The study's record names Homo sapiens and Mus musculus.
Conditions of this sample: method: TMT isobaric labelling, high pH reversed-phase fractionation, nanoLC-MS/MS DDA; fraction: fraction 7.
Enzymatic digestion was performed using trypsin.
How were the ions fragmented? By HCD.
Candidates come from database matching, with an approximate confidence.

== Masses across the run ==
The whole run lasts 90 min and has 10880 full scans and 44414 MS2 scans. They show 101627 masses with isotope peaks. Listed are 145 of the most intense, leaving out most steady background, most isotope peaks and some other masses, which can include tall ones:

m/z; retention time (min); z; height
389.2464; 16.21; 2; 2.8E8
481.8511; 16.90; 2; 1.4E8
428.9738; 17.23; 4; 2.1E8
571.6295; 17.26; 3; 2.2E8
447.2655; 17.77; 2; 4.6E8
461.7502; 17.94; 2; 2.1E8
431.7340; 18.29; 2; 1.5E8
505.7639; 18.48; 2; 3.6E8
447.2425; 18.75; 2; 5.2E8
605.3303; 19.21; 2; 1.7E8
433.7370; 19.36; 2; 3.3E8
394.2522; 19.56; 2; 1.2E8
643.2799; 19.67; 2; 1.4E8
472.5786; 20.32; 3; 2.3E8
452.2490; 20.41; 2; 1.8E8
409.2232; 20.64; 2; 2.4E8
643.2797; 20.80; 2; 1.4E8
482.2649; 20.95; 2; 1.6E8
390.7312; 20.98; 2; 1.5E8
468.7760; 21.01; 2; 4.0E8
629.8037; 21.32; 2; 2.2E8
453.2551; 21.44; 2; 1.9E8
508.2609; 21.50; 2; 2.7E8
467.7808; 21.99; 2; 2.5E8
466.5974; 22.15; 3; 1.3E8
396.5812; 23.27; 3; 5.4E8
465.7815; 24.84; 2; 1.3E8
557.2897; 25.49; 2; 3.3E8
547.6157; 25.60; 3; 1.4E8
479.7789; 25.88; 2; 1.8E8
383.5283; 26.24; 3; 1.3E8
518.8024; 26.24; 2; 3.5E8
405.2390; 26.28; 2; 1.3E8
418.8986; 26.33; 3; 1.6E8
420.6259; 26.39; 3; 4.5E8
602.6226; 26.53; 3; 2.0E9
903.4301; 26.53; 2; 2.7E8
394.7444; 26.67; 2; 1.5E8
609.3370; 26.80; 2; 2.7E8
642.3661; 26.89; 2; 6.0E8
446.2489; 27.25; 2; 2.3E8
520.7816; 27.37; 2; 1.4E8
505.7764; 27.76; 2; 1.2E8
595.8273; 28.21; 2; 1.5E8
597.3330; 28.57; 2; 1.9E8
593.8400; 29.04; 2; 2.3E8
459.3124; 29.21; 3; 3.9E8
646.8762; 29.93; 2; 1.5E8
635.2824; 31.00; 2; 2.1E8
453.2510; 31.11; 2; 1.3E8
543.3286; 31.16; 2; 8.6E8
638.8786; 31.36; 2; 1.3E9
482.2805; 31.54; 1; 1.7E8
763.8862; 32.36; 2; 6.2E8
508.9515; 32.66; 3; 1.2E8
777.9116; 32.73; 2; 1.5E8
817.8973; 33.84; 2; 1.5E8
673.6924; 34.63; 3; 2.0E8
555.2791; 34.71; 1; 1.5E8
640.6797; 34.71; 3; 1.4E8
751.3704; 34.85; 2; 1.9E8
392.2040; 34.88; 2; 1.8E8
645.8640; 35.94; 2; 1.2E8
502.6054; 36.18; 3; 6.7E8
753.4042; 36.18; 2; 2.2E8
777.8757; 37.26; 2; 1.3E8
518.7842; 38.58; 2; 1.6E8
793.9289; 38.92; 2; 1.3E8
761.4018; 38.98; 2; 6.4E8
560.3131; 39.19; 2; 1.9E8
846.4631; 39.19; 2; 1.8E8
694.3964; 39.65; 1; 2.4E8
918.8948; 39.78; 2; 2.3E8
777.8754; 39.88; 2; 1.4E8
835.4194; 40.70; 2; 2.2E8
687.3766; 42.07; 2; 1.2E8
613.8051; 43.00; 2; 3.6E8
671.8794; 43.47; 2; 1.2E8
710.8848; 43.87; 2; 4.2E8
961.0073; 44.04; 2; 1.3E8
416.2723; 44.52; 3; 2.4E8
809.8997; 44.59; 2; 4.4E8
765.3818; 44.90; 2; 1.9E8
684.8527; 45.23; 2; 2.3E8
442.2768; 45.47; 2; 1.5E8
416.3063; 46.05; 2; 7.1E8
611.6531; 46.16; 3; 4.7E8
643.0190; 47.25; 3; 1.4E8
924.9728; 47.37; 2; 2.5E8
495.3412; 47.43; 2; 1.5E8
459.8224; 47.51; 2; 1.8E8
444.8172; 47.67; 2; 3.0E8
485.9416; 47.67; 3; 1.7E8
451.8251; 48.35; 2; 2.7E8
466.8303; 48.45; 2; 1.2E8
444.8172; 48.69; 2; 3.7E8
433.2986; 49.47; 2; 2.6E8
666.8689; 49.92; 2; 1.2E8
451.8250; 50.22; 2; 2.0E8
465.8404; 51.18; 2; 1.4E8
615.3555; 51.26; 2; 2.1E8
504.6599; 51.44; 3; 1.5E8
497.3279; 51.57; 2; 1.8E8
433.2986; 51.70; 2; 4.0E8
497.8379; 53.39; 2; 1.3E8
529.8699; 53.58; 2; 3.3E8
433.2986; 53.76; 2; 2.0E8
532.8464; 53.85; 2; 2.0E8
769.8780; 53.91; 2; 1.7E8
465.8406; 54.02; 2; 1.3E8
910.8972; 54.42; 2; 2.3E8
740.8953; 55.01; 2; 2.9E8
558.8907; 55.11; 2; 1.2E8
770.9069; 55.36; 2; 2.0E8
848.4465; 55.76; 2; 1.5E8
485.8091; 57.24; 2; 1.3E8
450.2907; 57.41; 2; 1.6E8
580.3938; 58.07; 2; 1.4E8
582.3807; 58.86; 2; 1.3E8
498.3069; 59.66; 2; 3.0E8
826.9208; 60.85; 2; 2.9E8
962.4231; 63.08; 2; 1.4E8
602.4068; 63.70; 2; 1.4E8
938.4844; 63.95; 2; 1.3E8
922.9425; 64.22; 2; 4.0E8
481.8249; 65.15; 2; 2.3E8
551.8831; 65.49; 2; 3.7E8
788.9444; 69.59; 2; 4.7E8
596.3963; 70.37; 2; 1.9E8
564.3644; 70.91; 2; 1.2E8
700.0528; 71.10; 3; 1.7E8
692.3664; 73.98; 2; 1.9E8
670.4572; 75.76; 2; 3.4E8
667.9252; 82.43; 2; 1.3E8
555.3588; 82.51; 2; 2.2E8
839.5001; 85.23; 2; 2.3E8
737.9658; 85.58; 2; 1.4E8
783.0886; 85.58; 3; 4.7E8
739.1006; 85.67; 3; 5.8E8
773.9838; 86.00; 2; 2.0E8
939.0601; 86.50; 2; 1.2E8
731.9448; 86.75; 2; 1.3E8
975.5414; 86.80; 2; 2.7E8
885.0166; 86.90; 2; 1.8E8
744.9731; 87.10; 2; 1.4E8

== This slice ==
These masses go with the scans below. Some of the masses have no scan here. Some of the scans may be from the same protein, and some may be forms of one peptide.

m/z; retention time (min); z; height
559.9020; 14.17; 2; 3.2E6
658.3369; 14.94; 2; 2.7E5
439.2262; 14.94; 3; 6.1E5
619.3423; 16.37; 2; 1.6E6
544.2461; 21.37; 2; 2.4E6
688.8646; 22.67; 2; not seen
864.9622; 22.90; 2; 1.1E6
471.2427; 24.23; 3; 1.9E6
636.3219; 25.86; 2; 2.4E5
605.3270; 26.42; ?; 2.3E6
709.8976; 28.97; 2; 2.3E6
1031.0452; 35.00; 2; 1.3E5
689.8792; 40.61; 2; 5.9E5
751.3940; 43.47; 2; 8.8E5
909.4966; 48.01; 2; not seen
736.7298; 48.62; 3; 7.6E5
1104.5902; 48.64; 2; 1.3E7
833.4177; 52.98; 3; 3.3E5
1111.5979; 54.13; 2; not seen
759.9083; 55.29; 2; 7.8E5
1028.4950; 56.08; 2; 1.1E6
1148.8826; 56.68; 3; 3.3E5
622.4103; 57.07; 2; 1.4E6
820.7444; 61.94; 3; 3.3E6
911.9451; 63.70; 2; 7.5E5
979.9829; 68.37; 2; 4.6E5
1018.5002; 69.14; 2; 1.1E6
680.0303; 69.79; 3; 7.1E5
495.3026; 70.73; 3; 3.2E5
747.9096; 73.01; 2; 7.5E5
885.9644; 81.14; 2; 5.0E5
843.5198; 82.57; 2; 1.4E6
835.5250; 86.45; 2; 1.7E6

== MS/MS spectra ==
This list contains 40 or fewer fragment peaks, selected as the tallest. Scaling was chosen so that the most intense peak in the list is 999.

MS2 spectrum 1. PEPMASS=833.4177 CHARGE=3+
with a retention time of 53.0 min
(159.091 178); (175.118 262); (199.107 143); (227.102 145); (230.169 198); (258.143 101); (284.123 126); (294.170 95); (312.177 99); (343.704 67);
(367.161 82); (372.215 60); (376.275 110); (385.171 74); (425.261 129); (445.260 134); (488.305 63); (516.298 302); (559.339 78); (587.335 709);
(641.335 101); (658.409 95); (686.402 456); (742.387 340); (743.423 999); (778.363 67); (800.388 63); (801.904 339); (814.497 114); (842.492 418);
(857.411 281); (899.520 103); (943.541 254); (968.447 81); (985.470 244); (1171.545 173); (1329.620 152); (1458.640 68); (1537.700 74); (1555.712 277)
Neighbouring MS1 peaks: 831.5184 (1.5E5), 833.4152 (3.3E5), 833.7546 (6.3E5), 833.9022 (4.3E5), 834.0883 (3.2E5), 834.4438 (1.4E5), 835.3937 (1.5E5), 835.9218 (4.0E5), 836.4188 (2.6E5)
Interpretation: (tmt)-SQAAVGVTPEGTWQDTSELHR, very high
From: Polyamine-transporting ATPase 13A2 (Atp13a2, Q9CTG6)
Assignments: 175.118 [y1 +R]; 312.177 [y2 +H]; 425.261 [y3 +L]; 641.335 [y5 +SE]; 742.387 [y6 +T]; 857.411 [y7 +D]; 985.470 [y8 +Q]; 1171.545 [y9 +W]; 1329.620 [y11 +GT]; 1555.712 [y13 +PE]; 778.363 [y13++]; 445.260 [b2 +(tmt)-SQ]; 516.298 [b3 +A]; 587.335 [b4 +A]; 686.402 [b5 +V]; 743.423 [b6 +G]; 842.492 [b7 +V]; 943.541 [b8 +T]; 968.447 [y8-NH3]; 1537.700 [y13-H2O]; 488.305 [a3]; 559.339 [a4]; 658.409 [a5]; 814.497 [a7]; 199.107 [int TP]; 227.102 [int PE]; 258.143 [int GVT]; 284.123 [int PEG]; 385.171 [int TPEG]; 159.091 [imm. W]; 230.169 [tag ion]

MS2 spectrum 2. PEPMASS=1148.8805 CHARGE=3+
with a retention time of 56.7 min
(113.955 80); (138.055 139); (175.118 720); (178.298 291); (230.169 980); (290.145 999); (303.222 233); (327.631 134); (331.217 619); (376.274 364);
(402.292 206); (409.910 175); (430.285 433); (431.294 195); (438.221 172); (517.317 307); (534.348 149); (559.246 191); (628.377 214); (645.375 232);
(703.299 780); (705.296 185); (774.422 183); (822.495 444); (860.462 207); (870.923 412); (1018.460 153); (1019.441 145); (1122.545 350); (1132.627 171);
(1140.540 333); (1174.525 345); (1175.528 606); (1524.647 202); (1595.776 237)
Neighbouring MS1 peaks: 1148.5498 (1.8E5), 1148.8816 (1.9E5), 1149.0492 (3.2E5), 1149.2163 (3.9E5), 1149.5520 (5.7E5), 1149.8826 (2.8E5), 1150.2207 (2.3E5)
Interpretation: not identified
Seems to contain ions of: (tmt)-TVSQQSFDGVSLDSGGPDDR/2 at m/z 1148.54, with 175.118 [y1]; 290.145 [y2]; 430.285 [b2]; 517.317 [b3]; 559.246 [y5]; 645.375 [b4]; 703.299 [y7]; 860.462 [b6]

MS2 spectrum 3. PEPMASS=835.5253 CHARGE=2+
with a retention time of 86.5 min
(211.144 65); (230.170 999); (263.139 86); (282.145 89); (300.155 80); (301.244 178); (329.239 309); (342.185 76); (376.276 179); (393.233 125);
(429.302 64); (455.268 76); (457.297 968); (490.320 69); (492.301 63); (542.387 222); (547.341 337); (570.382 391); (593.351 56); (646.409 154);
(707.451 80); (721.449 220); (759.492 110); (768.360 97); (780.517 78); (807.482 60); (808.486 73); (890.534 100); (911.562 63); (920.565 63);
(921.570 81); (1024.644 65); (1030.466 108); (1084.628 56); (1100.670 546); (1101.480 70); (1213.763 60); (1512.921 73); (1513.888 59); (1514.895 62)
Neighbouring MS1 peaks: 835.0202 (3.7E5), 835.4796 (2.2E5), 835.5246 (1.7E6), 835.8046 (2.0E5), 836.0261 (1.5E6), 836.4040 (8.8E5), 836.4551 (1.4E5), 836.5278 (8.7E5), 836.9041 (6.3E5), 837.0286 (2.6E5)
Interpretation: (tmt)-VQIPIMLVGNK(tmt), very high
From: GTP-binding protein Rheb (Rheb, Q921J2)
Assignments: 376.276 [y1 +K(tmt)]; 490.320 [y2 +N]; 547.341 [y3 +G]; 646.409 [y4 +V]; 759.492 [y5 +L]; 890.534 [y6 +M]; 1100.670 [y8 +PI]; 1213.763 [y9 +I]; 329.239 [b1 +(tmt)-V]; 457.297 [b2 +Q]; 570.382 [b3 +I]; 780.517 [b5 +PI]; 911.562 [b6 +M]; 1024.644 [b7 +L]; 301.244 [a1]; 429.302 [a2]; 542.387 [a3]; 211.144 [int IP]; 342.185 [int PIM]; 455.268 [int IPIM]; 230.170 [tag ion]

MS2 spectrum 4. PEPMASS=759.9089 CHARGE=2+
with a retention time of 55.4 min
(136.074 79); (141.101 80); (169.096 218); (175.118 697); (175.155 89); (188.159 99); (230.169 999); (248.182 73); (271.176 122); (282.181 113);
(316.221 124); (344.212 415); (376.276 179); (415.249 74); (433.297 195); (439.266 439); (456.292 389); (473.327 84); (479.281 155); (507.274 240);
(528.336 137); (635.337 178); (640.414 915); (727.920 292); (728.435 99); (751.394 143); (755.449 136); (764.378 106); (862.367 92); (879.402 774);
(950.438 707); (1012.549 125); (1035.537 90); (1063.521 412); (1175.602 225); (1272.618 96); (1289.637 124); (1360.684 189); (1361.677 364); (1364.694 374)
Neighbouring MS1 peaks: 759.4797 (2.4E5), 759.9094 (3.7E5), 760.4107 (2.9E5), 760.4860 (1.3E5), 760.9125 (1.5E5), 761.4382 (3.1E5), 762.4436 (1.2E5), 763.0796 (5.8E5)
Interpretation: (tmt)-NYQEDAIPALR, very high
From: Phosphatidylinositol N-acetylglucosaminyltransferase subunit P (Pigp, Q9JHG1)
Assignments: 175.118 [y1 +R]; 456.292 [y4 +PAL]; 640.414 [y6 +AI]; 755.449 [y7 +D]; 1012.549 [y9 +QE]; 1175.602 [y10 +Y]; 344.212 [b1 +(tmt)-N]; 507.274 [b2 +Y]; 635.337 [b3 +Q]; 764.378 [b4 +E]; 879.402 [b5 +D]; 950.438 [b6 +A]; 1063.521 [b7 +I]; 271.176 [y2-NH3]; 439.266 [y4-NH3]; 862.367 [b5-NH3]; 316.221 [a1]; 479.281 [a2]; 751.394 [prec-NH3++]; 141.101 [int PA-CO]; 169.096 [int PA]; 282.181 [int AIP]; 136.074 [imm. Y]; 230.169 [tag ion]

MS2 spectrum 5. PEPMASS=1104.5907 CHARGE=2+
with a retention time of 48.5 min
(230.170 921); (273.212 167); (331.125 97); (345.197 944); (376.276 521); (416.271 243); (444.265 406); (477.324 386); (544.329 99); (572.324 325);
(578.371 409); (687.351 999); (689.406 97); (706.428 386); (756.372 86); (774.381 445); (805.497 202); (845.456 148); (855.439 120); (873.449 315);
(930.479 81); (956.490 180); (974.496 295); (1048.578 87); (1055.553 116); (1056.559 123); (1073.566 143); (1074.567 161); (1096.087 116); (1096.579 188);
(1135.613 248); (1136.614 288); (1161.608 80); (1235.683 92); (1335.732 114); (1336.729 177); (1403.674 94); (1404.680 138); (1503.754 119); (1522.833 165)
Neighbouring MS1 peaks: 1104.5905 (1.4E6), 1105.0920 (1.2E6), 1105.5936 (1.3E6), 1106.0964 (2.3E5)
Interpretation: (tmt)-DVQDSVTVSNEVQTTK(tmt), very high
From: F-actin-capping protein subunit alpha-1 (Capza1, P47753)
Assignments: 376.276 [y1 +K(tmt)]; 477.324 [y2 +T]; 578.371 [y3 +T]; 706.428 [y4 +Q]; 805.497 [y5 +V]; 1048.578 [y7 +NE]; 1135.613 [y8 +S]; 1335.732 [y10 +TV]; 345.197 [b1 +(tmt)-D]; 444.265 [b2 +V]; 572.324 [b3 +Q]; 687.351 [b4 +D]; 774.381 [b5 +S]; 873.449 [b6 +V]; 974.496 [b7 +T]; 1073.566 [b8 +V]; 1403.674 [b11 +SNE]; 689.406 [y4-NH3]; 756.372 [b5-H2O]; 855.439 [b6-H2O]; 956.490 [b7-H2O]; 1055.553 [b8-H2O]; 416.271 [a2]; 544.329 [a3]; 845.456 [a6]; 1096.087 [prec-NH3++]; 331.125 [int QDS]; 230.170 [tag ion]; 1056.559 [b8-H2O iso1]; 1074.567 [b8 iso1]; 1136.614 [y8 iso1]; 1336.729 [y10 iso1]; 1404.680 [b11 iso1]

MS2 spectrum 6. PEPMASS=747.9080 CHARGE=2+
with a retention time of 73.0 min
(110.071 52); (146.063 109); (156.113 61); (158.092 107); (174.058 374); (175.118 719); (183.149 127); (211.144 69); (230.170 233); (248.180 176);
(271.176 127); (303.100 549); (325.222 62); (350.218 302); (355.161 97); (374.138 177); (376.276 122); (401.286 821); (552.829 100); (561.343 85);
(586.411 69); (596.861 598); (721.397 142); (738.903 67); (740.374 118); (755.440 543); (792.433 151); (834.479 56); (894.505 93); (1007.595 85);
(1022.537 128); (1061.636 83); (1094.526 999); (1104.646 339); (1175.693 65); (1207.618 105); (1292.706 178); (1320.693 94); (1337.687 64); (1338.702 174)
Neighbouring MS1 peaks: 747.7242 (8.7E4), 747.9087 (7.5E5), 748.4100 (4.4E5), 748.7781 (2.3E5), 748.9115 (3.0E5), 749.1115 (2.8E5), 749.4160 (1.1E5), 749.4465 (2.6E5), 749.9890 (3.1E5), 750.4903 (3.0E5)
Interpretation: (ac)-MEAPLRPAADILR, very high
From: Mitogen-activated protein kinase kinase kinase kinase 5 (Map4k5, Q8BPM2)
Assignments: 175.118 [y1 +R]; 401.286 [y3 +IL]; 755.440 [y7]; 561.343 [y10++ +PLR]; 596.861 [y11++ +A]; 174.058 [b1 +(ac)-M]; 303.100 [b2 +E]; 374.138 [b3 +A]; 740.374 [b6 +PLR]; 1094.526 [b10]; 1207.618 [b11 +I]; 1320.693 [b12 +L]; 158.092 [y1-NH3]; 271.176 [y2-NH3]; 894.505 [y8-NH3]; 1007.595 [y9-NH3]; 1104.646 [y10-NH3]; 552.829 [y10-NH3++]; 1175.693 [y11-NH3]; 146.063 [a1]; 1292.706 [a12]; 738.903 [prec-H2O++]; 183.149 [int PL-CO]; 211.144 [int PL]; 355.161 [int PAAD]

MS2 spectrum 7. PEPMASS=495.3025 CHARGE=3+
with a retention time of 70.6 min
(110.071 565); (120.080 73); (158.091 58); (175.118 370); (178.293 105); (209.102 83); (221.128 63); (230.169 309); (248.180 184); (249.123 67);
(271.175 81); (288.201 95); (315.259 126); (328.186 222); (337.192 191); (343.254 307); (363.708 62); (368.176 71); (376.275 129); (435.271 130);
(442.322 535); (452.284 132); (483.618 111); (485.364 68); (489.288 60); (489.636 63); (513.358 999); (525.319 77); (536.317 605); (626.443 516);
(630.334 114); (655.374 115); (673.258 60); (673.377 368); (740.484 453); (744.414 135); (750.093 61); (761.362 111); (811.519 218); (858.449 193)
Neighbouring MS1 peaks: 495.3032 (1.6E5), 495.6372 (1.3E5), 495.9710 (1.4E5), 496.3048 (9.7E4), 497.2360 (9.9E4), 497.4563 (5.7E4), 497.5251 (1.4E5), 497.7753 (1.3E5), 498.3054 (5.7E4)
Interpretation: (tmt)-IVALNAHTFLR, very high
From: RNA 2'-O-methyltransferase FBLL1 (Fbll1, Q80WS3) (or a close relative)
Assignments: 175.118 [y1 +R]; 288.201 [y2 +L]; 435.271 [y3 +F]; 536.317 [y4 +T]; 673.377 [y5 +H]; 337.192 [y5++]; 744.414 [y6 +A]; 858.449 [y7 +N]; 343.254 [b1 +(tmt)-I]; 442.322 [b2 +V]; 513.358 [b3 +A]; 626.443 [b4 +L]; 740.484 [b5 +N]; 811.519 [b6 +A]; 525.319 [b8++ +HT]; 158.091 [y1-NH3]; 271.175 [y2-NH3]; 655.374 [y5-H2O]; 328.186 [y5-H2O++]; 363.708 [y6-H2O++]; 315.259 [a1]; 485.364 [a3]; 209.102 [int AH]; 221.128 [int TF-CO]; 249.123 [int TF]; 110.071 [imm. H]; 120.080 [imm. F]; 230.169 [tag ion]

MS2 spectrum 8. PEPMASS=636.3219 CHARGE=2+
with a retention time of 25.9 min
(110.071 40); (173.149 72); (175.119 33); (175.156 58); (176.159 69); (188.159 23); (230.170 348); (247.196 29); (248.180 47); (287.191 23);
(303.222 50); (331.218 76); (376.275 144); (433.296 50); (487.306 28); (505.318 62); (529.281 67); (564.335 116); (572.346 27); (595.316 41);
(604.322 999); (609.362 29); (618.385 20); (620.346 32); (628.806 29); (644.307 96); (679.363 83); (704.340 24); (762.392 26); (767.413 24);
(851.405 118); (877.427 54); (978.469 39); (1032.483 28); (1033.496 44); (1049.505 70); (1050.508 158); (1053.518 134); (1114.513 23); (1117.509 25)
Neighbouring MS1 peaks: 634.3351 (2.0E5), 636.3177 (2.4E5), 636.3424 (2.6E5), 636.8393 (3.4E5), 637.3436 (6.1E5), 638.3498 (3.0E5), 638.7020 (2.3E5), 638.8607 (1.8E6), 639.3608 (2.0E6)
Interpretation: (tmt)-TM(ox)DDMGK(tmt), very high
From: Amine oxidase [flavin-containing] A (Maoa, Q64133)
Assignments: 376.275 [y1 +K(tmt)]; 433.296 [y2 +G]; 564.335 [y3 +M]; 679.363 [y4 +D]; 331.218 [b1 +(tmt)-T]; 877.427 [y6-CH4SO]; 529.281 [b3-CH4SO]; 644.307 [b4-CH4SO]; 303.222 [a1]; 604.322 [prec-CH4SO++]; 230.170 [tag ion]

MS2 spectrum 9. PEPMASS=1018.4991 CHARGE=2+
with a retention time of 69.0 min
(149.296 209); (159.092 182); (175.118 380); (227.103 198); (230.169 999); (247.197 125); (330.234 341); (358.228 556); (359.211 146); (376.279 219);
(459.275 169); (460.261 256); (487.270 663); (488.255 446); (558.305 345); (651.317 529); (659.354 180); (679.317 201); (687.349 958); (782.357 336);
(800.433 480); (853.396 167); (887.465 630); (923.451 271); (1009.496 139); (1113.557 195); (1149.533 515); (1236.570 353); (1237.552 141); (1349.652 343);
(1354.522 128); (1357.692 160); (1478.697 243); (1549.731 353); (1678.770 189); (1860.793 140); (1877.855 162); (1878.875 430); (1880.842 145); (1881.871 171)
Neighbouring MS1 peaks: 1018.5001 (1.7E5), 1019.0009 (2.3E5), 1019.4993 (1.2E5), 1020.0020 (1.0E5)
Interpretation: (tmt)-QEAELSPEMISSGSWR, very high
From: Phenylalanine--tRNA ligase alpha subunit (Farsa, Q8C0C7)
Assignments: 175.118 [y1 +R]; 679.317 [y6]; 923.451 [y8 +MI]; 1149.533 [y10 +PE]; 1236.570 [y11 +S]; 1349.652 [y12 +L]; 1478.697 [y13 +E]; 1549.731 [y14 +A]; 1678.770 [y15 +E]; 358.228 [b1 +(tmt)-Q]; 487.270 [b2 +E]; 558.305 [b3 +A]; 687.349 [b4 +E]; 800.433 [b5 +L]; 887.465 [b6 +S]; 1113.557 [b8 +PE]; 1357.692 [b10 +MI]; 330.234 [a1]; 459.275 [a2]; 659.354 [a4]; 1009.496 [prec-H2O++]; 227.103 [int PE]; 159.092 [imm. W]; 230.169 [tag ion]

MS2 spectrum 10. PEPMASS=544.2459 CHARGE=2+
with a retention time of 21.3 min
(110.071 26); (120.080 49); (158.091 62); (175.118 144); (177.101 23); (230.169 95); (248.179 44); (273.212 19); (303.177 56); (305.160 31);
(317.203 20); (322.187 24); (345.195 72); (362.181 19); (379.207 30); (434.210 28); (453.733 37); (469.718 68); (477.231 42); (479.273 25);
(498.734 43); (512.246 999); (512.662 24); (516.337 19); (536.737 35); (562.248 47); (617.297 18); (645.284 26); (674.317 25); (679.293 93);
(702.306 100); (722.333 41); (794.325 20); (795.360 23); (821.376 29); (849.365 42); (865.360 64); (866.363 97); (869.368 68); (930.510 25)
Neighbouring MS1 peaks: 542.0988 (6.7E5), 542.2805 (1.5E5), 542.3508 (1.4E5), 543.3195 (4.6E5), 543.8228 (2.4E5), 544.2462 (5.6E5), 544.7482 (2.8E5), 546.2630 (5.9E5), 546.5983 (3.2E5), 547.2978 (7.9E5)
Interpretation: (tmt)-DC(cam)GM(ox)GFR, very high
From: Midkine (Mdk, P12025)
Assignments: 175.118 [y1 +R]; 322.187 [y2 +F]; 379.207 [y3 +G]; 345.195 [b1 +(tmt)-D]; 562.248 [b3 +C(cam)G]; 158.091 [y1-NH3]; 305.160 [y2-NH3]; 362.181 [y3-NH3]; 679.293 [y6-CH4SO]; 645.284 [b4-CH4SO]; 702.306 [b5-CH4SO]; 317.203 [a1]; 477.231 [a2]; 512.246 [prec-CH4SO++]; 120.080 [imm. F]; 230.169 [tag ion]

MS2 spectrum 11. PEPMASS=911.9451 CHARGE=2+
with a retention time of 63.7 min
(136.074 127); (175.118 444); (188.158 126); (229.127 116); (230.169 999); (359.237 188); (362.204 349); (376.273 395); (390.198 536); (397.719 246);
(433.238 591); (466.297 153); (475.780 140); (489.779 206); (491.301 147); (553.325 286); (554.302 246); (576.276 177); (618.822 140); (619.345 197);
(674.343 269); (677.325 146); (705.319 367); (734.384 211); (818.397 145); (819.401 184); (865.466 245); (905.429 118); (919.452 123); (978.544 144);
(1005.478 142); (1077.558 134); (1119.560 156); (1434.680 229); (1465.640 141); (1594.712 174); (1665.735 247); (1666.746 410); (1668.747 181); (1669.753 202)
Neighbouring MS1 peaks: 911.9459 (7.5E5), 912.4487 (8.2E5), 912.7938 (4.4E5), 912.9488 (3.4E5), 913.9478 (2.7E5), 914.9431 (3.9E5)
Interpretation: (tmt)-C(cam)WELTTEGEEIAR, very high
From: Phenylalanine--tRNA ligase alpha subunit (Farsa, Q8C0C7)
Assignments: 175.118 [y1 +R]; 359.237 [y3 +IA]; 674.343 [y6 +GEE]; 1005.478 [y9 +TTE]; 390.198 [b1 +(tmt)-C(cam)]; 576.276 [b2 +W]; 705.319 [b3 +E]; 818.397 [b4 +L]; 919.452 [b5 +T]; 229.127 [y2-NH3]; 362.204 [a1]; 677.325 [a3]; 230.169 [tag ion]

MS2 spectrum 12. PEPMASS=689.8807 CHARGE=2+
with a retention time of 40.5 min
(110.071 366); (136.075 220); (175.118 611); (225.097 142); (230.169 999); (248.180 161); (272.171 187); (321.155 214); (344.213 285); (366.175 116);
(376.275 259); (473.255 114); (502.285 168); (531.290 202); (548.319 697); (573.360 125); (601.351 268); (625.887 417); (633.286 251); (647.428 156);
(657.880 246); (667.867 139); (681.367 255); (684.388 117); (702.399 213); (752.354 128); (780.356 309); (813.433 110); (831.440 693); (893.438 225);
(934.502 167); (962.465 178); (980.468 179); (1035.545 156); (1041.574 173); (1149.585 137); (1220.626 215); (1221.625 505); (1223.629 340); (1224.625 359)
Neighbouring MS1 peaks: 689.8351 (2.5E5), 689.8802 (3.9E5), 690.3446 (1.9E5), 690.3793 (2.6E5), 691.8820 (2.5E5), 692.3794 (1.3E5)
Interpretation: (tmt)-NTGVTEPLYR, very high
From: Meiosis regulator and mRNA stability factor 1 (Marf1, Q8BJ34)
Assignments: 175.118 [y1 +R]; 548.319 [y4 +PLY]; 934.502 [y8]; 1035.545 [y9 +T]; 344.213 [b1 +(tmt)-N]; 502.285 [b3 +TG]; 601.351 [b4 +V]; 702.399 [b5 +T]; 831.440 [b6 +E]; 1041.574 [b8 +PL]; 321.155 [y2-NH3]; 531.290 [y4-NH3]; 684.388 [b5-H2O]; 813.433 [b6-H2O]; 573.360 [a4]; 681.367 [prec-NH3++]; 136.075 [imm. Y]; 230.169 [tag ion]

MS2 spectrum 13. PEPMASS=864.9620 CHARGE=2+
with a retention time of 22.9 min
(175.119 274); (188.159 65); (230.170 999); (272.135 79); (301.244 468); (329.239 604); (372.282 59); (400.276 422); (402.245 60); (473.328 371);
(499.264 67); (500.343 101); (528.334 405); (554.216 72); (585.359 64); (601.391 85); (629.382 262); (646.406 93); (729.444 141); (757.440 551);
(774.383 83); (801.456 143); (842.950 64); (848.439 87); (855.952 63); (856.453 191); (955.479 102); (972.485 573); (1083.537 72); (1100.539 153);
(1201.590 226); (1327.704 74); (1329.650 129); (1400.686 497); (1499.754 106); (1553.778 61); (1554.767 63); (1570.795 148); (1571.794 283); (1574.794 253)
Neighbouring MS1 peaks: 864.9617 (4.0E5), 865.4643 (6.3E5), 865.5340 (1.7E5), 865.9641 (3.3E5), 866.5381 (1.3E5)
Interpretation: (tmt)-VAQTQPTGSNNINR, very high
From: Band 4.1-like protein 4A (Epb41l4a, P52963)
Assignments: 175.119 [y1 +R]; 402.245 [y3 +IN]; 774.383 [y7]; 972.485 [y9 +PT]; 1100.539 [y10 +Q]; 1201.590 [y11 +T]; 1329.650 [y12 +Q]; 1400.686 [y13 +A]; 329.239 [b1 +(tmt)-V]; 400.276 [b2 +A]; 528.334 [b3 +Q]; 629.382 [b4 +T]; 757.440 [b5 +Q]; 272.135 [y2-NH3]; 499.264 [y4-NH3]; 301.244 [a1]; 372.282 [a2]; 500.343 [a3]; 601.391 [a4]; 729.444 [a5]; 855.952 [prec-H2O++]; 856.453 [prec-NH3++]; 230.170 [tag ion]

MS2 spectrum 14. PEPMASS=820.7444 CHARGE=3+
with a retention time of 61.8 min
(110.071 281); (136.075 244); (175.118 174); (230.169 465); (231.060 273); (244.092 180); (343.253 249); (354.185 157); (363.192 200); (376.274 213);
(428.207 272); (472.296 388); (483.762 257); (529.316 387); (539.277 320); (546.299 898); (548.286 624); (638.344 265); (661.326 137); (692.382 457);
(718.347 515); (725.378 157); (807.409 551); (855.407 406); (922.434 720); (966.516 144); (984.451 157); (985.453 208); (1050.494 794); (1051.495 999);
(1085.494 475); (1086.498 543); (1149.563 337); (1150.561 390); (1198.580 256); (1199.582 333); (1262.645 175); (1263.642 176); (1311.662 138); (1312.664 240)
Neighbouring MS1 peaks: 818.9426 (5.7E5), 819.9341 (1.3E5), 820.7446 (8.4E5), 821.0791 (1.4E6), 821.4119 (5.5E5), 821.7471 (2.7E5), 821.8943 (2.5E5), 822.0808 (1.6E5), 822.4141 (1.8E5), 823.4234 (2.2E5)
Interpretation: (tmt)-IEGYDDQVLITEHGDLGNSR, very high
From: F-actin-capping protein subunit alpha-1 (Capza1, P47753)
Assignments: 175.118 [y1 +R]; 546.299 [y5]; 661.326 [y6 +D]; 718.347 [y7 +G]; 855.407 [y8 +H]; 428.207 [y8++]; 984.451 [y9 +E]; 1085.494 [y10 +T]; 1198.580 [y11 +I]; 1311.662 [y12 +L]; 343.253 [b1 +(tmt)-I]; 472.296 [b2 +E]; 529.316 [b3 +G]; 692.382 [b4 +Y]; 807.409 [b5 +D]; 922.434 [b6 +D]; 1050.494 [b7 +Q]; 1149.563 [b8 +V]; 1262.645 [b9 +L]; 231.060 [int DD]; 244.092 [int DQ]; 110.071 [imm. H]; 136.075 [imm. Y]; 230.169 [tag ion]; 1051.495 [b7 iso1]; 1086.498 [y10 iso1]; 1150.561 [b8 iso1]; 1199.582 [y11 iso1]; 1263.642 [b9 iso1]

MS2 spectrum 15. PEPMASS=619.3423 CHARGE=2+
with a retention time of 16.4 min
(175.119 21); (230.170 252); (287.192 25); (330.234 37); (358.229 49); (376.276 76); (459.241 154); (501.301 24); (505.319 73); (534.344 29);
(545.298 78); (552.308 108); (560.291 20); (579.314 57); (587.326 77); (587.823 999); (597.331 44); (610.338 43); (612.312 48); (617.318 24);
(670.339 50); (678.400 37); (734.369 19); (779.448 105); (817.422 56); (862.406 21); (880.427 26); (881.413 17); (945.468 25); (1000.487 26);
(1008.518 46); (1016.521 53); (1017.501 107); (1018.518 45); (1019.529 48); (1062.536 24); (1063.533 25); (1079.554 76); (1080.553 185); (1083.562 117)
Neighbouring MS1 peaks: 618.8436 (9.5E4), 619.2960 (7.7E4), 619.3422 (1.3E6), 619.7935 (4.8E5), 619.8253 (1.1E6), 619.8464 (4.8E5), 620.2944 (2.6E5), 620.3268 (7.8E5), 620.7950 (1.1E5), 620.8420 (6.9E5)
Interpretation: (tmt)-GGDTGSGTK(tmt), very high
From: RNA 2'-O-methyltransferase FBLL1 (Fbll1, Q80WS3)
Assignments: 376.276 [y1 +K(tmt)]; 534.344 [y3 +GT]; 678.400 [y5 +GS]; 779.448 [y6 +T]; 287.192 [b1 +(tmt)-G]; 459.241 [b3 +GD]; 560.291 [b4 +T]; 862.406 [b8]; 610.338 [prec-H2O++]; 230.170 [tag ion]

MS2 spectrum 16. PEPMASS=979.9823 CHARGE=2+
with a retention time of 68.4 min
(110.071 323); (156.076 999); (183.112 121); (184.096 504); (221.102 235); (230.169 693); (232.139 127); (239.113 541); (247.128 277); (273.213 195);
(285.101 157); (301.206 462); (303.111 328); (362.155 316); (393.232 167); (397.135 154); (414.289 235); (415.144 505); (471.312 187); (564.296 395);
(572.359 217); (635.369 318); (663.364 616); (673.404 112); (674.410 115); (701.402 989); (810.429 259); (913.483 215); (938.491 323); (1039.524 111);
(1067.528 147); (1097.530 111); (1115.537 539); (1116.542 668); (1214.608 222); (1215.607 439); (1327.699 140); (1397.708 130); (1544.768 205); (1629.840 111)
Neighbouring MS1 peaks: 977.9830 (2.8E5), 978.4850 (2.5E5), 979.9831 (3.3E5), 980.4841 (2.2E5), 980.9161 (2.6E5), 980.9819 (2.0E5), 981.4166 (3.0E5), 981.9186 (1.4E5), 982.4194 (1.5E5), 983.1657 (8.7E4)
Interpretation: (tmt)-AIGTEPDSDVLSEIM(ox)H, very high
From: Importin-5 (Ipo5, Q8BKC5)
Assignments: 156.076 [y1 +H]; 303.111 [y2 +M(ox)]; 301.206 [b1 +(tmt)-A]; 414.289 [b2 +I]; 471.312 [b3 +G]; 572.359 [b4 +T]; 701.402 [b5 +E]; 913.483 [b7 +PD]; 1115.537 [b9 +SD]; 1214.608 [b10 +V]; 1327.699 [b11 +L]; 239.113 [y2-CH4SO]; 285.101 [y2-H2O]; 1097.530 [b9-H2O]; 273.213 [a1]; 673.404 [a5]; 415.144 [int PDSD]; 110.071 [imm. H]; 230.169 [tag ion]; 1116.542 [b9 iso1]

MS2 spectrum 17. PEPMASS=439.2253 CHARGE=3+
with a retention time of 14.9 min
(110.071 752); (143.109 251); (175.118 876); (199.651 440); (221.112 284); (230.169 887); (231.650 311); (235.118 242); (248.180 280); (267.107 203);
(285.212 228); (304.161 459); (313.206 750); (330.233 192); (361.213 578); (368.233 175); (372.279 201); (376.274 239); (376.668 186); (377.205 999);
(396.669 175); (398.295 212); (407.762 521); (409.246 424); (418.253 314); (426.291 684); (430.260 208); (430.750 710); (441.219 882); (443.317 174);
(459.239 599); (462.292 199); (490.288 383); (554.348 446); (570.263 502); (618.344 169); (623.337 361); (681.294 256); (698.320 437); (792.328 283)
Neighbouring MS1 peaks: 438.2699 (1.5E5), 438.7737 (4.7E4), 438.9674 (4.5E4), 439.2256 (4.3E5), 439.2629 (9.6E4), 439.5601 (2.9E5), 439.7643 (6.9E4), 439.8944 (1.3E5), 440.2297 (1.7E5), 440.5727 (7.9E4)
Interpretation: (tmt)-M(ox)IQQEHER, very high
From: CLK4-associating serine/arginine rich protein (Clasrp, Q8CFC7)
Assignments: 175.118 [y1 +R]; 304.161 [y2 +E]; 441.219 [y3 +H]; 221.112 [y3++]; 570.263 [y4 +E]; 698.320 [y5 +Q]; 377.205 [b1 +(tmt)-M(ox)]; 490.288 [b2 +I]; 618.344 [b3 +Q]; 681.294 [y5-NH3]; 426.291 [b2-CH4SO]; 554.348 [b3-CH4SO]; 462.292 [a2]; 110.071 [imm. H]; 230.169 [tag ion]

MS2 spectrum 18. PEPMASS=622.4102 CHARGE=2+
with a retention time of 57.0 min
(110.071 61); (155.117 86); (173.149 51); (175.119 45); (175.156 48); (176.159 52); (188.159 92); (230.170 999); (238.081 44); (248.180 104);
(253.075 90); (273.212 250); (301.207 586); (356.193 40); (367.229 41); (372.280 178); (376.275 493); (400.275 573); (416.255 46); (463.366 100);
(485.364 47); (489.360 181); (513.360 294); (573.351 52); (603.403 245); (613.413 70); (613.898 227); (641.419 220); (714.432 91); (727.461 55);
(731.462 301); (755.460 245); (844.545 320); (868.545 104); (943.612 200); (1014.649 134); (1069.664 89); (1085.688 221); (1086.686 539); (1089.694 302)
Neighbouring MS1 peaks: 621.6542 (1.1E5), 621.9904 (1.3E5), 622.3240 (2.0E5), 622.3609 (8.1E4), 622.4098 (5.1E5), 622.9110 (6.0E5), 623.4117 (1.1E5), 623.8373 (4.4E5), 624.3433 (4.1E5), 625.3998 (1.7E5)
Interpretation: (tmt)-AVLQNLK(tmt), very high
From: Tyrosine-protein phosphatase non-receptor type 23 (Ptpn23, Q6PB44)
Assignments: 376.275 [y1 +K(tmt)]; 489.360 [y2 +L]; 603.403 [y3 +N]; 731.462 [y4 +Q]; 844.545 [y5 +L]; 943.612 [y6 +V]; 301.207 [b1 +(tmt)-A]; 400.275 [b2 +V]; 513.360 [b3 +L]; 641.419 [b4 +Q]; 755.460 [b5 +N]; 868.545 [b6 +L]; 714.432 [y4-NH3]; 273.212 [a1]; 372.280 [a2]; 485.364 [a3]; 727.461 [a5]; 613.898 [prec-NH3++]; 356.193 [int LQN]; 230.170 [tag ion]

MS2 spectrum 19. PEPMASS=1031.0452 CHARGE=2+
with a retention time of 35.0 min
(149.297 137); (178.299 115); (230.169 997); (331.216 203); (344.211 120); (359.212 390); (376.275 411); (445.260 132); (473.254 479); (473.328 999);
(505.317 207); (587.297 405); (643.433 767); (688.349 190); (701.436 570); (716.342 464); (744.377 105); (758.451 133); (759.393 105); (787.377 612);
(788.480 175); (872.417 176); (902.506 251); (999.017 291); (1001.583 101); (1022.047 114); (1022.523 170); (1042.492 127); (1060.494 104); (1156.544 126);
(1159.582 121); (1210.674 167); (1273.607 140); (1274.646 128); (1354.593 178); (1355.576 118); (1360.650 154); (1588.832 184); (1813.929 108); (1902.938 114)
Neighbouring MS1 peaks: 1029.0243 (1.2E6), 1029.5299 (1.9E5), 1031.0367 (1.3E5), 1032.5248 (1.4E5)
Interpretation: (tmt)-ENPSSQSTVNSPVEK(tmt), very high
From: Meiosis regulator and mRNA stability factor 1 (Marf1, Q8BJ34)
Assignments: 376.275 [y1 +K(tmt)]; 505.317 [y2 +E]; 701.436 [y4 +PV]; 788.480 [y5 +S]; 902.506 [y6 +N]; 1001.583 [y7 +V]; 1588.832 [y13]; 359.212 [b1 +(tmt)-E]; 473.254 [b2 +N]; 744.377 [b5 +PSS]; 872.417 [b6 +Q]; 1060.494 [b8 +ST]; 1159.582 [b9 +V]; 1273.607 [b10 +N]; 1360.650 [b11 +S]; 1042.492 [b8-H2O]; 331.216 [a1]; 445.260 [a2]; 1022.047 [prec-H2O++]; 1022.523 [prec-NH3++]; 230.169 [tag ion]

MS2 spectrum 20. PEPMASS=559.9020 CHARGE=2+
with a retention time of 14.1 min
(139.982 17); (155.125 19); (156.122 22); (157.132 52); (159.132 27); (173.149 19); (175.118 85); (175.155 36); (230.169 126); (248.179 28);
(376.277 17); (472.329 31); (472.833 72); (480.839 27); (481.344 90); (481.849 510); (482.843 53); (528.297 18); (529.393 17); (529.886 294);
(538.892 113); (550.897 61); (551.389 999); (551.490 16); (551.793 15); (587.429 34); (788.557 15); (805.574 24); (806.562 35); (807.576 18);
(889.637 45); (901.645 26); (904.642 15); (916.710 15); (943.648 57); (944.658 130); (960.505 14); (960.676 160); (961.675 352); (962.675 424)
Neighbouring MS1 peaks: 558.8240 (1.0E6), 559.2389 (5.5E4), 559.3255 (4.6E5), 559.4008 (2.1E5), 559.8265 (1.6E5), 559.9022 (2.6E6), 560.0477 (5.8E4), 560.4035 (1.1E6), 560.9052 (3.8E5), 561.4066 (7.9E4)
Interpretation: not identified

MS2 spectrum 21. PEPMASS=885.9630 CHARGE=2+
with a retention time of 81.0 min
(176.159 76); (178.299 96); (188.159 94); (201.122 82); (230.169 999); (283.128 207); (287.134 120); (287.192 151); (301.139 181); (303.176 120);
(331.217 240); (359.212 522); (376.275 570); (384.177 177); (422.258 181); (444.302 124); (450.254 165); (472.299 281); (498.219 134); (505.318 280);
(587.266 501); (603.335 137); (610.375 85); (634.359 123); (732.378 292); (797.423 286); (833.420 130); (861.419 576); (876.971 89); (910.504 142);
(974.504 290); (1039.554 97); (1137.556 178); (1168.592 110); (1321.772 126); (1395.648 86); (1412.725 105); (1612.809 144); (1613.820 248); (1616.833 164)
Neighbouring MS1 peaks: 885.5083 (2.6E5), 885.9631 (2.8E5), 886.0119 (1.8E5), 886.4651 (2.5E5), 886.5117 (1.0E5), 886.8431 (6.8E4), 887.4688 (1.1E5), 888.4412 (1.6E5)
Interpretation: (tmt)-ELMEELYEEK(tmt), very high
From: Kinesin-like protein KIF20A (Kif20a, P97329)
Assignments: 376.275 [y1 +K(tmt)]; 505.318 [y2 +E]; 634.359 [y3 +E]; 797.423 [y4 +Y]; 910.504 [y5 +L]; 1039.554 [y6 +E]; 1168.592 [y7 +E]; 1412.725 [y9 +LM]; 359.212 [b1 +(tmt)-E]; 472.299 [b2 +L]; 603.335 [b3 +M]; 732.378 [b4 +E]; 861.419 [b5 +E]; 974.504 [b6 +L]; 1137.556 [b7 +Y]; 1395.648 [b9 +EE]; 331.217 [a1]; 444.302 [a2]; 230.169 [tag ion]

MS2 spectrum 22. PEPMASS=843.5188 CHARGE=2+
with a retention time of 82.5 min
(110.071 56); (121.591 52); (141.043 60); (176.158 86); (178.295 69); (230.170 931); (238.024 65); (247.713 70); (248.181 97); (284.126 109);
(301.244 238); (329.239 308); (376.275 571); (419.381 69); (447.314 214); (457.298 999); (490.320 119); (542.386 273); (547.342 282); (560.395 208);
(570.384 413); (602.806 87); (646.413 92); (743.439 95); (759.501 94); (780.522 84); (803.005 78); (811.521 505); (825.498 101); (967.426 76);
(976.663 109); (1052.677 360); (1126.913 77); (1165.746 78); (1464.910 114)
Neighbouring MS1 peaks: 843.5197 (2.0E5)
Relative to scan 3, this peptide measures about 15.99 Da heavier. Shared peaks include that scan's b2, b3, b5, y1, y2, y3, y4 and y5.
Interpretation: (tmt)-VQIPIM(ox)LVGNK(tmt), very high
From: GTP-binding protein Rheb (Rheb, Q921J2)
Assignments: 376.275 [y1 +K(tmt)]; 490.320 [y2 +N]; 547.342 [y3 +G]; 646.413 [y4 +V]; 759.501 [y5 +L]; 329.239 [b1 +(tmt)-V]; 457.298 [b2 +Q]; 570.384 [b3 +I]; 780.522 [b5 +PI]; 1052.677 [y8-CH4SO]; 301.244 [a1]; 542.386 [a3]; 230.170 [tag ion]

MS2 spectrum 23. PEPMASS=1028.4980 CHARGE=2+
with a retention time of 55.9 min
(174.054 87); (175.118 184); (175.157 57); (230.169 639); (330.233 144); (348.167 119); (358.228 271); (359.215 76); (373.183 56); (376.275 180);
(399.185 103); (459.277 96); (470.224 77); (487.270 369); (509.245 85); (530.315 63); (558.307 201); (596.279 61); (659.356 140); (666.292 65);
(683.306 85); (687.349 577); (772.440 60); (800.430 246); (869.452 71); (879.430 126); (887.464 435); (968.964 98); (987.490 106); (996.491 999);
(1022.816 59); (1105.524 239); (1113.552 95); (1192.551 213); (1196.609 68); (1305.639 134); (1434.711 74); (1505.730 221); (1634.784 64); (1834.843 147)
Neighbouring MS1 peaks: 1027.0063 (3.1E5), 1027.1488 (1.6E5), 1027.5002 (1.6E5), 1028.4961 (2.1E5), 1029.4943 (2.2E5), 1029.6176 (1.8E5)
Against scan 9, this peptide measures about 20.00 Da heavier. Shared peaks include that scan's b1, b2, b3, b4, b5, b6, b8 and y1.
Interpretation: (tmt)-QEAELSPEM(ox)ISSGSW(kyn)R, high
From: Phenylalanine--tRNA ligase alpha subunit (Farsa, Q8C0C7)
Assignments: 175.118 [y1 +R]; 509.245 [y4 +GSW(kyn)]; 596.279 [y5 +S]; 683.306 [y6 +S]; 358.228 [b1 +(tmt)-Q]; 487.270 [b2 +E]; 558.307 [b3 +A]; 687.349 [b4 +E]; 800.430 [b5 +L]; 887.464 [b6 +S]; 1113.552 [b8 +PE]; 348.167 [y2-NH3]; 879.430 [y8-CH4SO]; 1105.524 [y10-CH4SO]; 1192.551 [y11-CH4SO]; 1305.639 [y12-CH4SO]; 869.452 [b6-H2O]; 330.233 [a1]; 459.277 [a2]; 530.315 [a3]; 659.356 [a4]; 772.440 [a5]; 996.491 [prec-CH4SO++]; 230.169 [tag ion]

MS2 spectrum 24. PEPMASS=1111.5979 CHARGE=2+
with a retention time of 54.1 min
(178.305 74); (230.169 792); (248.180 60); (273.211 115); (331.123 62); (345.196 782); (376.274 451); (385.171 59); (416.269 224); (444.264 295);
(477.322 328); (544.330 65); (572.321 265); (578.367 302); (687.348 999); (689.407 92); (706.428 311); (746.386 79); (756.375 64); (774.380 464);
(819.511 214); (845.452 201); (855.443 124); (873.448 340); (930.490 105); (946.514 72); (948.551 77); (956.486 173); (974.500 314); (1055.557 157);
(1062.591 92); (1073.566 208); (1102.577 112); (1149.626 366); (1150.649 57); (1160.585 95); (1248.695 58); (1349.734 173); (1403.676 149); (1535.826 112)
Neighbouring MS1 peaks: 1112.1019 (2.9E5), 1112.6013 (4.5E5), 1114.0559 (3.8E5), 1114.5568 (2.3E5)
Interpretation: (tmt)-DVQDSVTVSNEIQTTK(tmt), very high
From: a variant or close relative of F-actin-capping protein subunit alpha-1 (Capza1, P47753)
Assignments: 376.274 [y1 +K(tmt)]; 477.322 [y2 +T]; 578.367 [y3 +T]; 706.428 [y4 +Q]; 819.511 [y5 +I]; 948.551 [y6 +E]; 1062.591 [y7 +N]; 1149.626 [y8 +S]; 1248.695 [y9 +V]; 1349.734 [y10 +T]; 345.196 [b1 +(tmt)-D]; 444.264 [b2 +V]; 572.321 [b3 +Q]; 687.348 [b4 +D]; 774.380 [b5 +S]; 873.448 [b6 +V]; 974.500 [b7 +T]; 1073.566 [b8 +V]; 1160.585 [b9 +S]; 1403.676 [b11 +NE]; 930.490 [y15-H2O++]; 756.375 [b5-H2O]; 855.443 [b6-H2O]; 956.486 [b7-H2O]; 1055.557 [b8-H2O]; 416.269 [a2]; 544.330 [a3]; 746.386 [a5]; 845.452 [a6]; 331.123 [int QDS]; 230.169 [tag ion]

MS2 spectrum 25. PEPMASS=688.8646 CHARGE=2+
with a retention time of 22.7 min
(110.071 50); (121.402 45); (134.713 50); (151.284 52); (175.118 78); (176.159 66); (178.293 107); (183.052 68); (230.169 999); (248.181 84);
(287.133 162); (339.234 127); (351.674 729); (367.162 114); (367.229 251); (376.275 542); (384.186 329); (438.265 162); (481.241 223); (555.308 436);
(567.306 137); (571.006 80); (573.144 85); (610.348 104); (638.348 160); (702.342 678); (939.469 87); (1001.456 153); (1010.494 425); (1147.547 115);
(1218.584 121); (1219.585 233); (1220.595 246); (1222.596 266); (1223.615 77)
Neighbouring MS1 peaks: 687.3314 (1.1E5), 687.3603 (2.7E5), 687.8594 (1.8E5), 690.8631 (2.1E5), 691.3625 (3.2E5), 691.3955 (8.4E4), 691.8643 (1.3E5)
Interpretation: (tmt)-HAEEW(kyn)DK(tmt), high
From: Amine oxidase [flavin-containing] A (Maoa, Q64133)
Assignments: 376.275 [y1 +K(tmt)]; 939.469 [y5]; 1010.494 [y6 +A]; 367.229 [b1 +(tmt)-H]; 438.265 [b2 +A]; 567.306 [b3 +E]; 1001.456 [b6 +EW(kyn)D]; 339.234 [a1]; 110.071 [imm. H]; 230.169 [tag ion]

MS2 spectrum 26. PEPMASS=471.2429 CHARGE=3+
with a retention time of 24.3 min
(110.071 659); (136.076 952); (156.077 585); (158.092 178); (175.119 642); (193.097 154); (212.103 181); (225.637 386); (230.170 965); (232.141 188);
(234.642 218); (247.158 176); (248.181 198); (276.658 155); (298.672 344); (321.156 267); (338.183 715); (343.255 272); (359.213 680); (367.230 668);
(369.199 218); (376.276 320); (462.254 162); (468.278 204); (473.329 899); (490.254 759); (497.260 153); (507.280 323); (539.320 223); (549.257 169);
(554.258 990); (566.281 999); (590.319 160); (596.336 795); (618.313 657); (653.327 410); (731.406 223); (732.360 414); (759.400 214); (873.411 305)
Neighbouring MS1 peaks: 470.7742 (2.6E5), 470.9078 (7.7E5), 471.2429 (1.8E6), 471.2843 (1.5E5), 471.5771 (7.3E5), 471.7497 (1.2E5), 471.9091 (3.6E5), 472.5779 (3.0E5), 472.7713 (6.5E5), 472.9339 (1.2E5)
Interpretation: (tmt)-HTAGYVSEYR, very high
From: Band 4.1-like protein 4A (Epb41l4a, P52963)
Assignments: 175.119 [y1 +R]; 338.183 [y2 +Y]; 554.258 [y4 +SE]; 653.327 [y5 +V]; 873.411 [y7 +GY]; 367.230 [b1 +(tmt)-H]; 468.278 [b2 +T]; 234.642 [b2++]; 539.320 [b3 +A]; 596.336 [b4 +G]; 298.672 [b4++]; 759.400 [b5 +Y]; 158.092 [y1-NH3]; 321.156 [y2-NH3]; 225.637 [b2-H2O++]; 731.406 [a5]; 110.071 [imm. H]; 136.076 [imm. Y]; 230.170 [tag ion]

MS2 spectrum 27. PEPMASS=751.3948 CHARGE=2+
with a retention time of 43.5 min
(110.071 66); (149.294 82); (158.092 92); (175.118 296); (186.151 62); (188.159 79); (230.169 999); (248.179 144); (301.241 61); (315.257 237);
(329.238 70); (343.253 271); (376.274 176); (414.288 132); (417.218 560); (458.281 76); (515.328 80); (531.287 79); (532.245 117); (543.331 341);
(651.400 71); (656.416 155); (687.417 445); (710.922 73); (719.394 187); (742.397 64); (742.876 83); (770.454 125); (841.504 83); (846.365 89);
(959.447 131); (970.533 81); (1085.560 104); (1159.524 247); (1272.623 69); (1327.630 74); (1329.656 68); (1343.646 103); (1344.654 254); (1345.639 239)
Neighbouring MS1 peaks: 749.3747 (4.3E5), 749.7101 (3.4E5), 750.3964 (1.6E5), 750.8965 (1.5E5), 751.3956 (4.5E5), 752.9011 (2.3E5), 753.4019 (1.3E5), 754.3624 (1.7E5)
Interpretation: (tmt)-LAELNAEDQNR, very high
From: Cyclin-dependent kinase inhibitor 1C (Cdkn1c, P49919)
Assignments: 175.118 [y1 +R]; 417.218 [y3 +QN]; 532.245 [y4 +D]; 846.365 [y7 +NAE]; 959.447 [y8 +L]; 1159.524 [y10 +AE]; 343.253 [b1 +(tmt)-L]; 414.288 [b2 +A]; 543.331 [b3 +E]; 656.416 [b4 +L]; 770.454 [b5 +N]; 970.533 [b7 +AE]; 1085.560 [b8 +D]; 158.092 [y1-NH3]; 315.257 [a1]; 742.876 [prec-NH3++]; 230.169 [tag ion]

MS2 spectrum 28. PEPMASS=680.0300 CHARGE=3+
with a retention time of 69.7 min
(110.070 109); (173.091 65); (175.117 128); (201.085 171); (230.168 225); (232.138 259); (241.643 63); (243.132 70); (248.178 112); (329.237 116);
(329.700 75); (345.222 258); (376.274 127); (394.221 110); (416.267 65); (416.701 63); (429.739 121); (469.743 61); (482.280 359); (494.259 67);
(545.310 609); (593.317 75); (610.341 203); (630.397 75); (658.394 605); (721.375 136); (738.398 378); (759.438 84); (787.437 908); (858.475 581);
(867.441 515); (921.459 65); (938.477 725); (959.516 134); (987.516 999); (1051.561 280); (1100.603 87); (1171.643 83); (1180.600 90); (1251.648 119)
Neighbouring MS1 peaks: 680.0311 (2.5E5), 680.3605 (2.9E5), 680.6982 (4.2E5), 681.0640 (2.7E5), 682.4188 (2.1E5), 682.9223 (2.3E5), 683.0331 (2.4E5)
Interpretation: (tmt)-VSELEAELAEQQHLGR, very high
From: Huntingtin-interacting protein 1 (Hip1, Q8VD75)
Assignments: 175.117 [y1 +R]; 232.138 [y2 +G]; 345.222 [y3 +L]; 482.280 [y4 +H]; 241.643 [y4++]; 610.341 [y5 +Q]; 738.398 [y6 +Q]; 867.441 [y7 +E]; 938.477 [y8 +A]; 469.743 [y8++]; 1051.561 [y9 +L]; 1180.600 [y10 +E]; 1251.648 [y11 +A]; 329.237 [b1 +(tmt)-V]; 416.267 [b2 +S]; 545.310 [b3 +E]; 658.394 [b4 +L]; 787.437 [b5 +E]; 858.475 [b6 +A]; 987.516 [b7 +E]; 1100.603 [b8 +L]; 1171.643 [b9 +A]; 593.317 [y5-NH3]; 721.375 [y6-NH3]; 921.459 [y8-NH3]; 630.397 [a4]; 759.438 [a5]; 959.516 [a7]; 173.091 [int EA-CO]; 201.085 [int EA]; 243.132 [int EL]; 110.070 [imm. H]; 230.168 [tag ion]

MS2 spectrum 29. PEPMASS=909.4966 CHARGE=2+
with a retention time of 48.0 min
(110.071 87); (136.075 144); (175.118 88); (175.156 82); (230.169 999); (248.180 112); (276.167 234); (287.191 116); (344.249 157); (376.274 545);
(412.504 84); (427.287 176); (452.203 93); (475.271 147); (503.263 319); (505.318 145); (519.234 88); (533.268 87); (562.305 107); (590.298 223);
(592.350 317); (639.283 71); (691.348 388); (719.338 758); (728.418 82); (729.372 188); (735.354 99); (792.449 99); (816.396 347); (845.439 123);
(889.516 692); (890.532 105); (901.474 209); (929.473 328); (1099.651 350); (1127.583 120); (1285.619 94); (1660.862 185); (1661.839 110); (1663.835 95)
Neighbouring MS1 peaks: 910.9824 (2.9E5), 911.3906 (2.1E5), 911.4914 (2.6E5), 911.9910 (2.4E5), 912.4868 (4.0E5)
Interpretation: (tmt)-GSESEPLPTVSEK(tmt), very high
From: Rab11 family-interacting protein 1 (Rab11fip1, Q9D620)
Assignments: 376.274 [y1 +K(tmt)]; 505.318 [y2 +E]; 592.350 [y3 +S]; 889.516 [y6 +PTV]; 1099.651 [y8 +PL]; 287.191 [b1 +(tmt)-G]; 503.263 [b3 +SE]; 590.298 [b4 +S]; 719.338 [b5 +E]; 816.396 [b6 +P]; 929.473 [b7 +L]; 1127.583 [b9 +PT]; 475.271 [a3]; 562.305 [a4]; 691.348 [a5]; 901.474 [a7]; 230.169 [tag ion]

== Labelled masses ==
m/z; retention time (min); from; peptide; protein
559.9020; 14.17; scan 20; unlabelled; -
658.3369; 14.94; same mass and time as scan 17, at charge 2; (tmt)-M(ox)IQQEHER; Clasrp
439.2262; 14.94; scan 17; (tmt)-M(ox)IQQEHER; Clasrp
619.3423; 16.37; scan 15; (tmt)-GGDTGSGTK(tmt); Fbll1
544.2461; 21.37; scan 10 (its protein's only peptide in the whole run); (tmt)-DC(cam)GM(ox)GFR; Mdk (rests on one peptide)
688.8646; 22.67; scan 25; (tmt)-HAEEW(kyn)DK(tmt); Maoa
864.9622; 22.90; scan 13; (tmt)-VAQTQPTGSNNINR; Epb41l4a
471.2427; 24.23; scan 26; (tmt)-HTAGYVSEYR; Epb41l4a
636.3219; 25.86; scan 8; (tmt)-TM(ox)DDMGK(tmt); Maoa
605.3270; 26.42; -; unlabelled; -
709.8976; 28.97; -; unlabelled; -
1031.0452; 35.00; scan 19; (tmt)-ENPSSQSTVNSPVEK(tmt); Marf1
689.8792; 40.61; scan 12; (tmt)-NTGVTEPLYR; Marf1
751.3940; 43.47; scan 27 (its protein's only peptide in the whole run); (tmt)-LAELNAEDQNR; Cdkn1c (rests on one peptide)
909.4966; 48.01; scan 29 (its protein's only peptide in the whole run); (tmt)-GSESEPLPTVSEK(tmt); Rab11fip1 (rests on one peptide)
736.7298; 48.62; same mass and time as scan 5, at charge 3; (tmt)-DVQDSVTVSNEVQTTK(tmt); Capza1
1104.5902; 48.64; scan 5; (tmt)-DVQDSVTVSNEVQTTK(tmt); Capza1
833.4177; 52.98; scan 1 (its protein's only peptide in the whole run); (tmt)-SQAAVGVTPEGTWQDTSELHR; Atp13a2 (rests on one peptide)
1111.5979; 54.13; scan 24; (tmt)-DVQDSVTVSNEIQTTK(tmt); a variant or close relative of Capza1
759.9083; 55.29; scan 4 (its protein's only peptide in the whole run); (tmt)-NYQEDAIPALR; Pigp (rests on one peptide)
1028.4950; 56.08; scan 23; (tmt)-QEAELSPEM(ox)ISSGSW(kyn)R; Farsa
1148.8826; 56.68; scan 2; unlabelled; -
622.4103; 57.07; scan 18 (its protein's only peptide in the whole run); (tmt)-AVLQNLK(tmt); Ptpn23 (rests on one peptide)
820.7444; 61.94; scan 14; (tmt)-IEGYDDQVLITEHGDLGNSR; Capza1
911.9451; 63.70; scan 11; (tmt)-C(cam)WELTTEGEEIAR; Farsa
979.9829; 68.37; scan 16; (tmt)-AIGTEPDSDVLSEIM(ox)H; Ipo5
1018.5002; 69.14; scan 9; (tmt)-QEAELSPEMISSGSWR; Farsa
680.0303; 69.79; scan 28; (tmt)-VSELEAELAEQQHLGR; Hip1
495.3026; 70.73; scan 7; (tmt)-IVALNAHTFLR; Fbll1 (or a close relative)
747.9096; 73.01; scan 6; (ac)-MEAPLRPAADILR; Map4k5
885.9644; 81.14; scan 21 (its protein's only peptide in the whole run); (tmt)-ELMEELYEEK(tmt); Kif20a (rests on one peptide)
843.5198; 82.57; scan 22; (tmt)-VQIPIM(ox)LVGNK(tmt); Rheb
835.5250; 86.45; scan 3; (tmt)-VQIPIMLVGNK(tmt); Rheb

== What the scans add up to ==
- Scans 5, 14 and 24: 3 peptides of F-actin-capping protein subunit alpha-1 (Capza1, P47753) or of its close relatives.
- Scans 7 and 15: 2 peptides of RNA 2'-O-methyltransferase FBLL1 (Fbll1, Q80WS3). These scans cover residues 21-29 and 239-249 of its 314 residues. 1 of the peptides could also come from a close relative.
- Scans 8 and 25: 2 peptides of Amine oxidase [flavin-containing] A (Maoa, Q64133). These scans cover residues 130-136 and 148-154 of its 526 residues.
- Scans 9, 11 and 23: 2 peptides of Phenylalanine--tRNA ligase alpha subunit (Farsa, Q8C0C7). These scans cover residues 60-72 and 188-203 of its 508 residues.
- Scans 12 and 19: 2 peptides of Meiosis regulator and mRNA stability factor 1 (Marf1, Q8BJ34). These scans cover residues 690-699 and 705-719 of its 1730 residues.
- Scans 13 and 26: 2 peptides of Band 4.1-like protein 4A (Epb41l4a, P52963). These scans cover residues 155-164 and 356-369 of its 686 residues.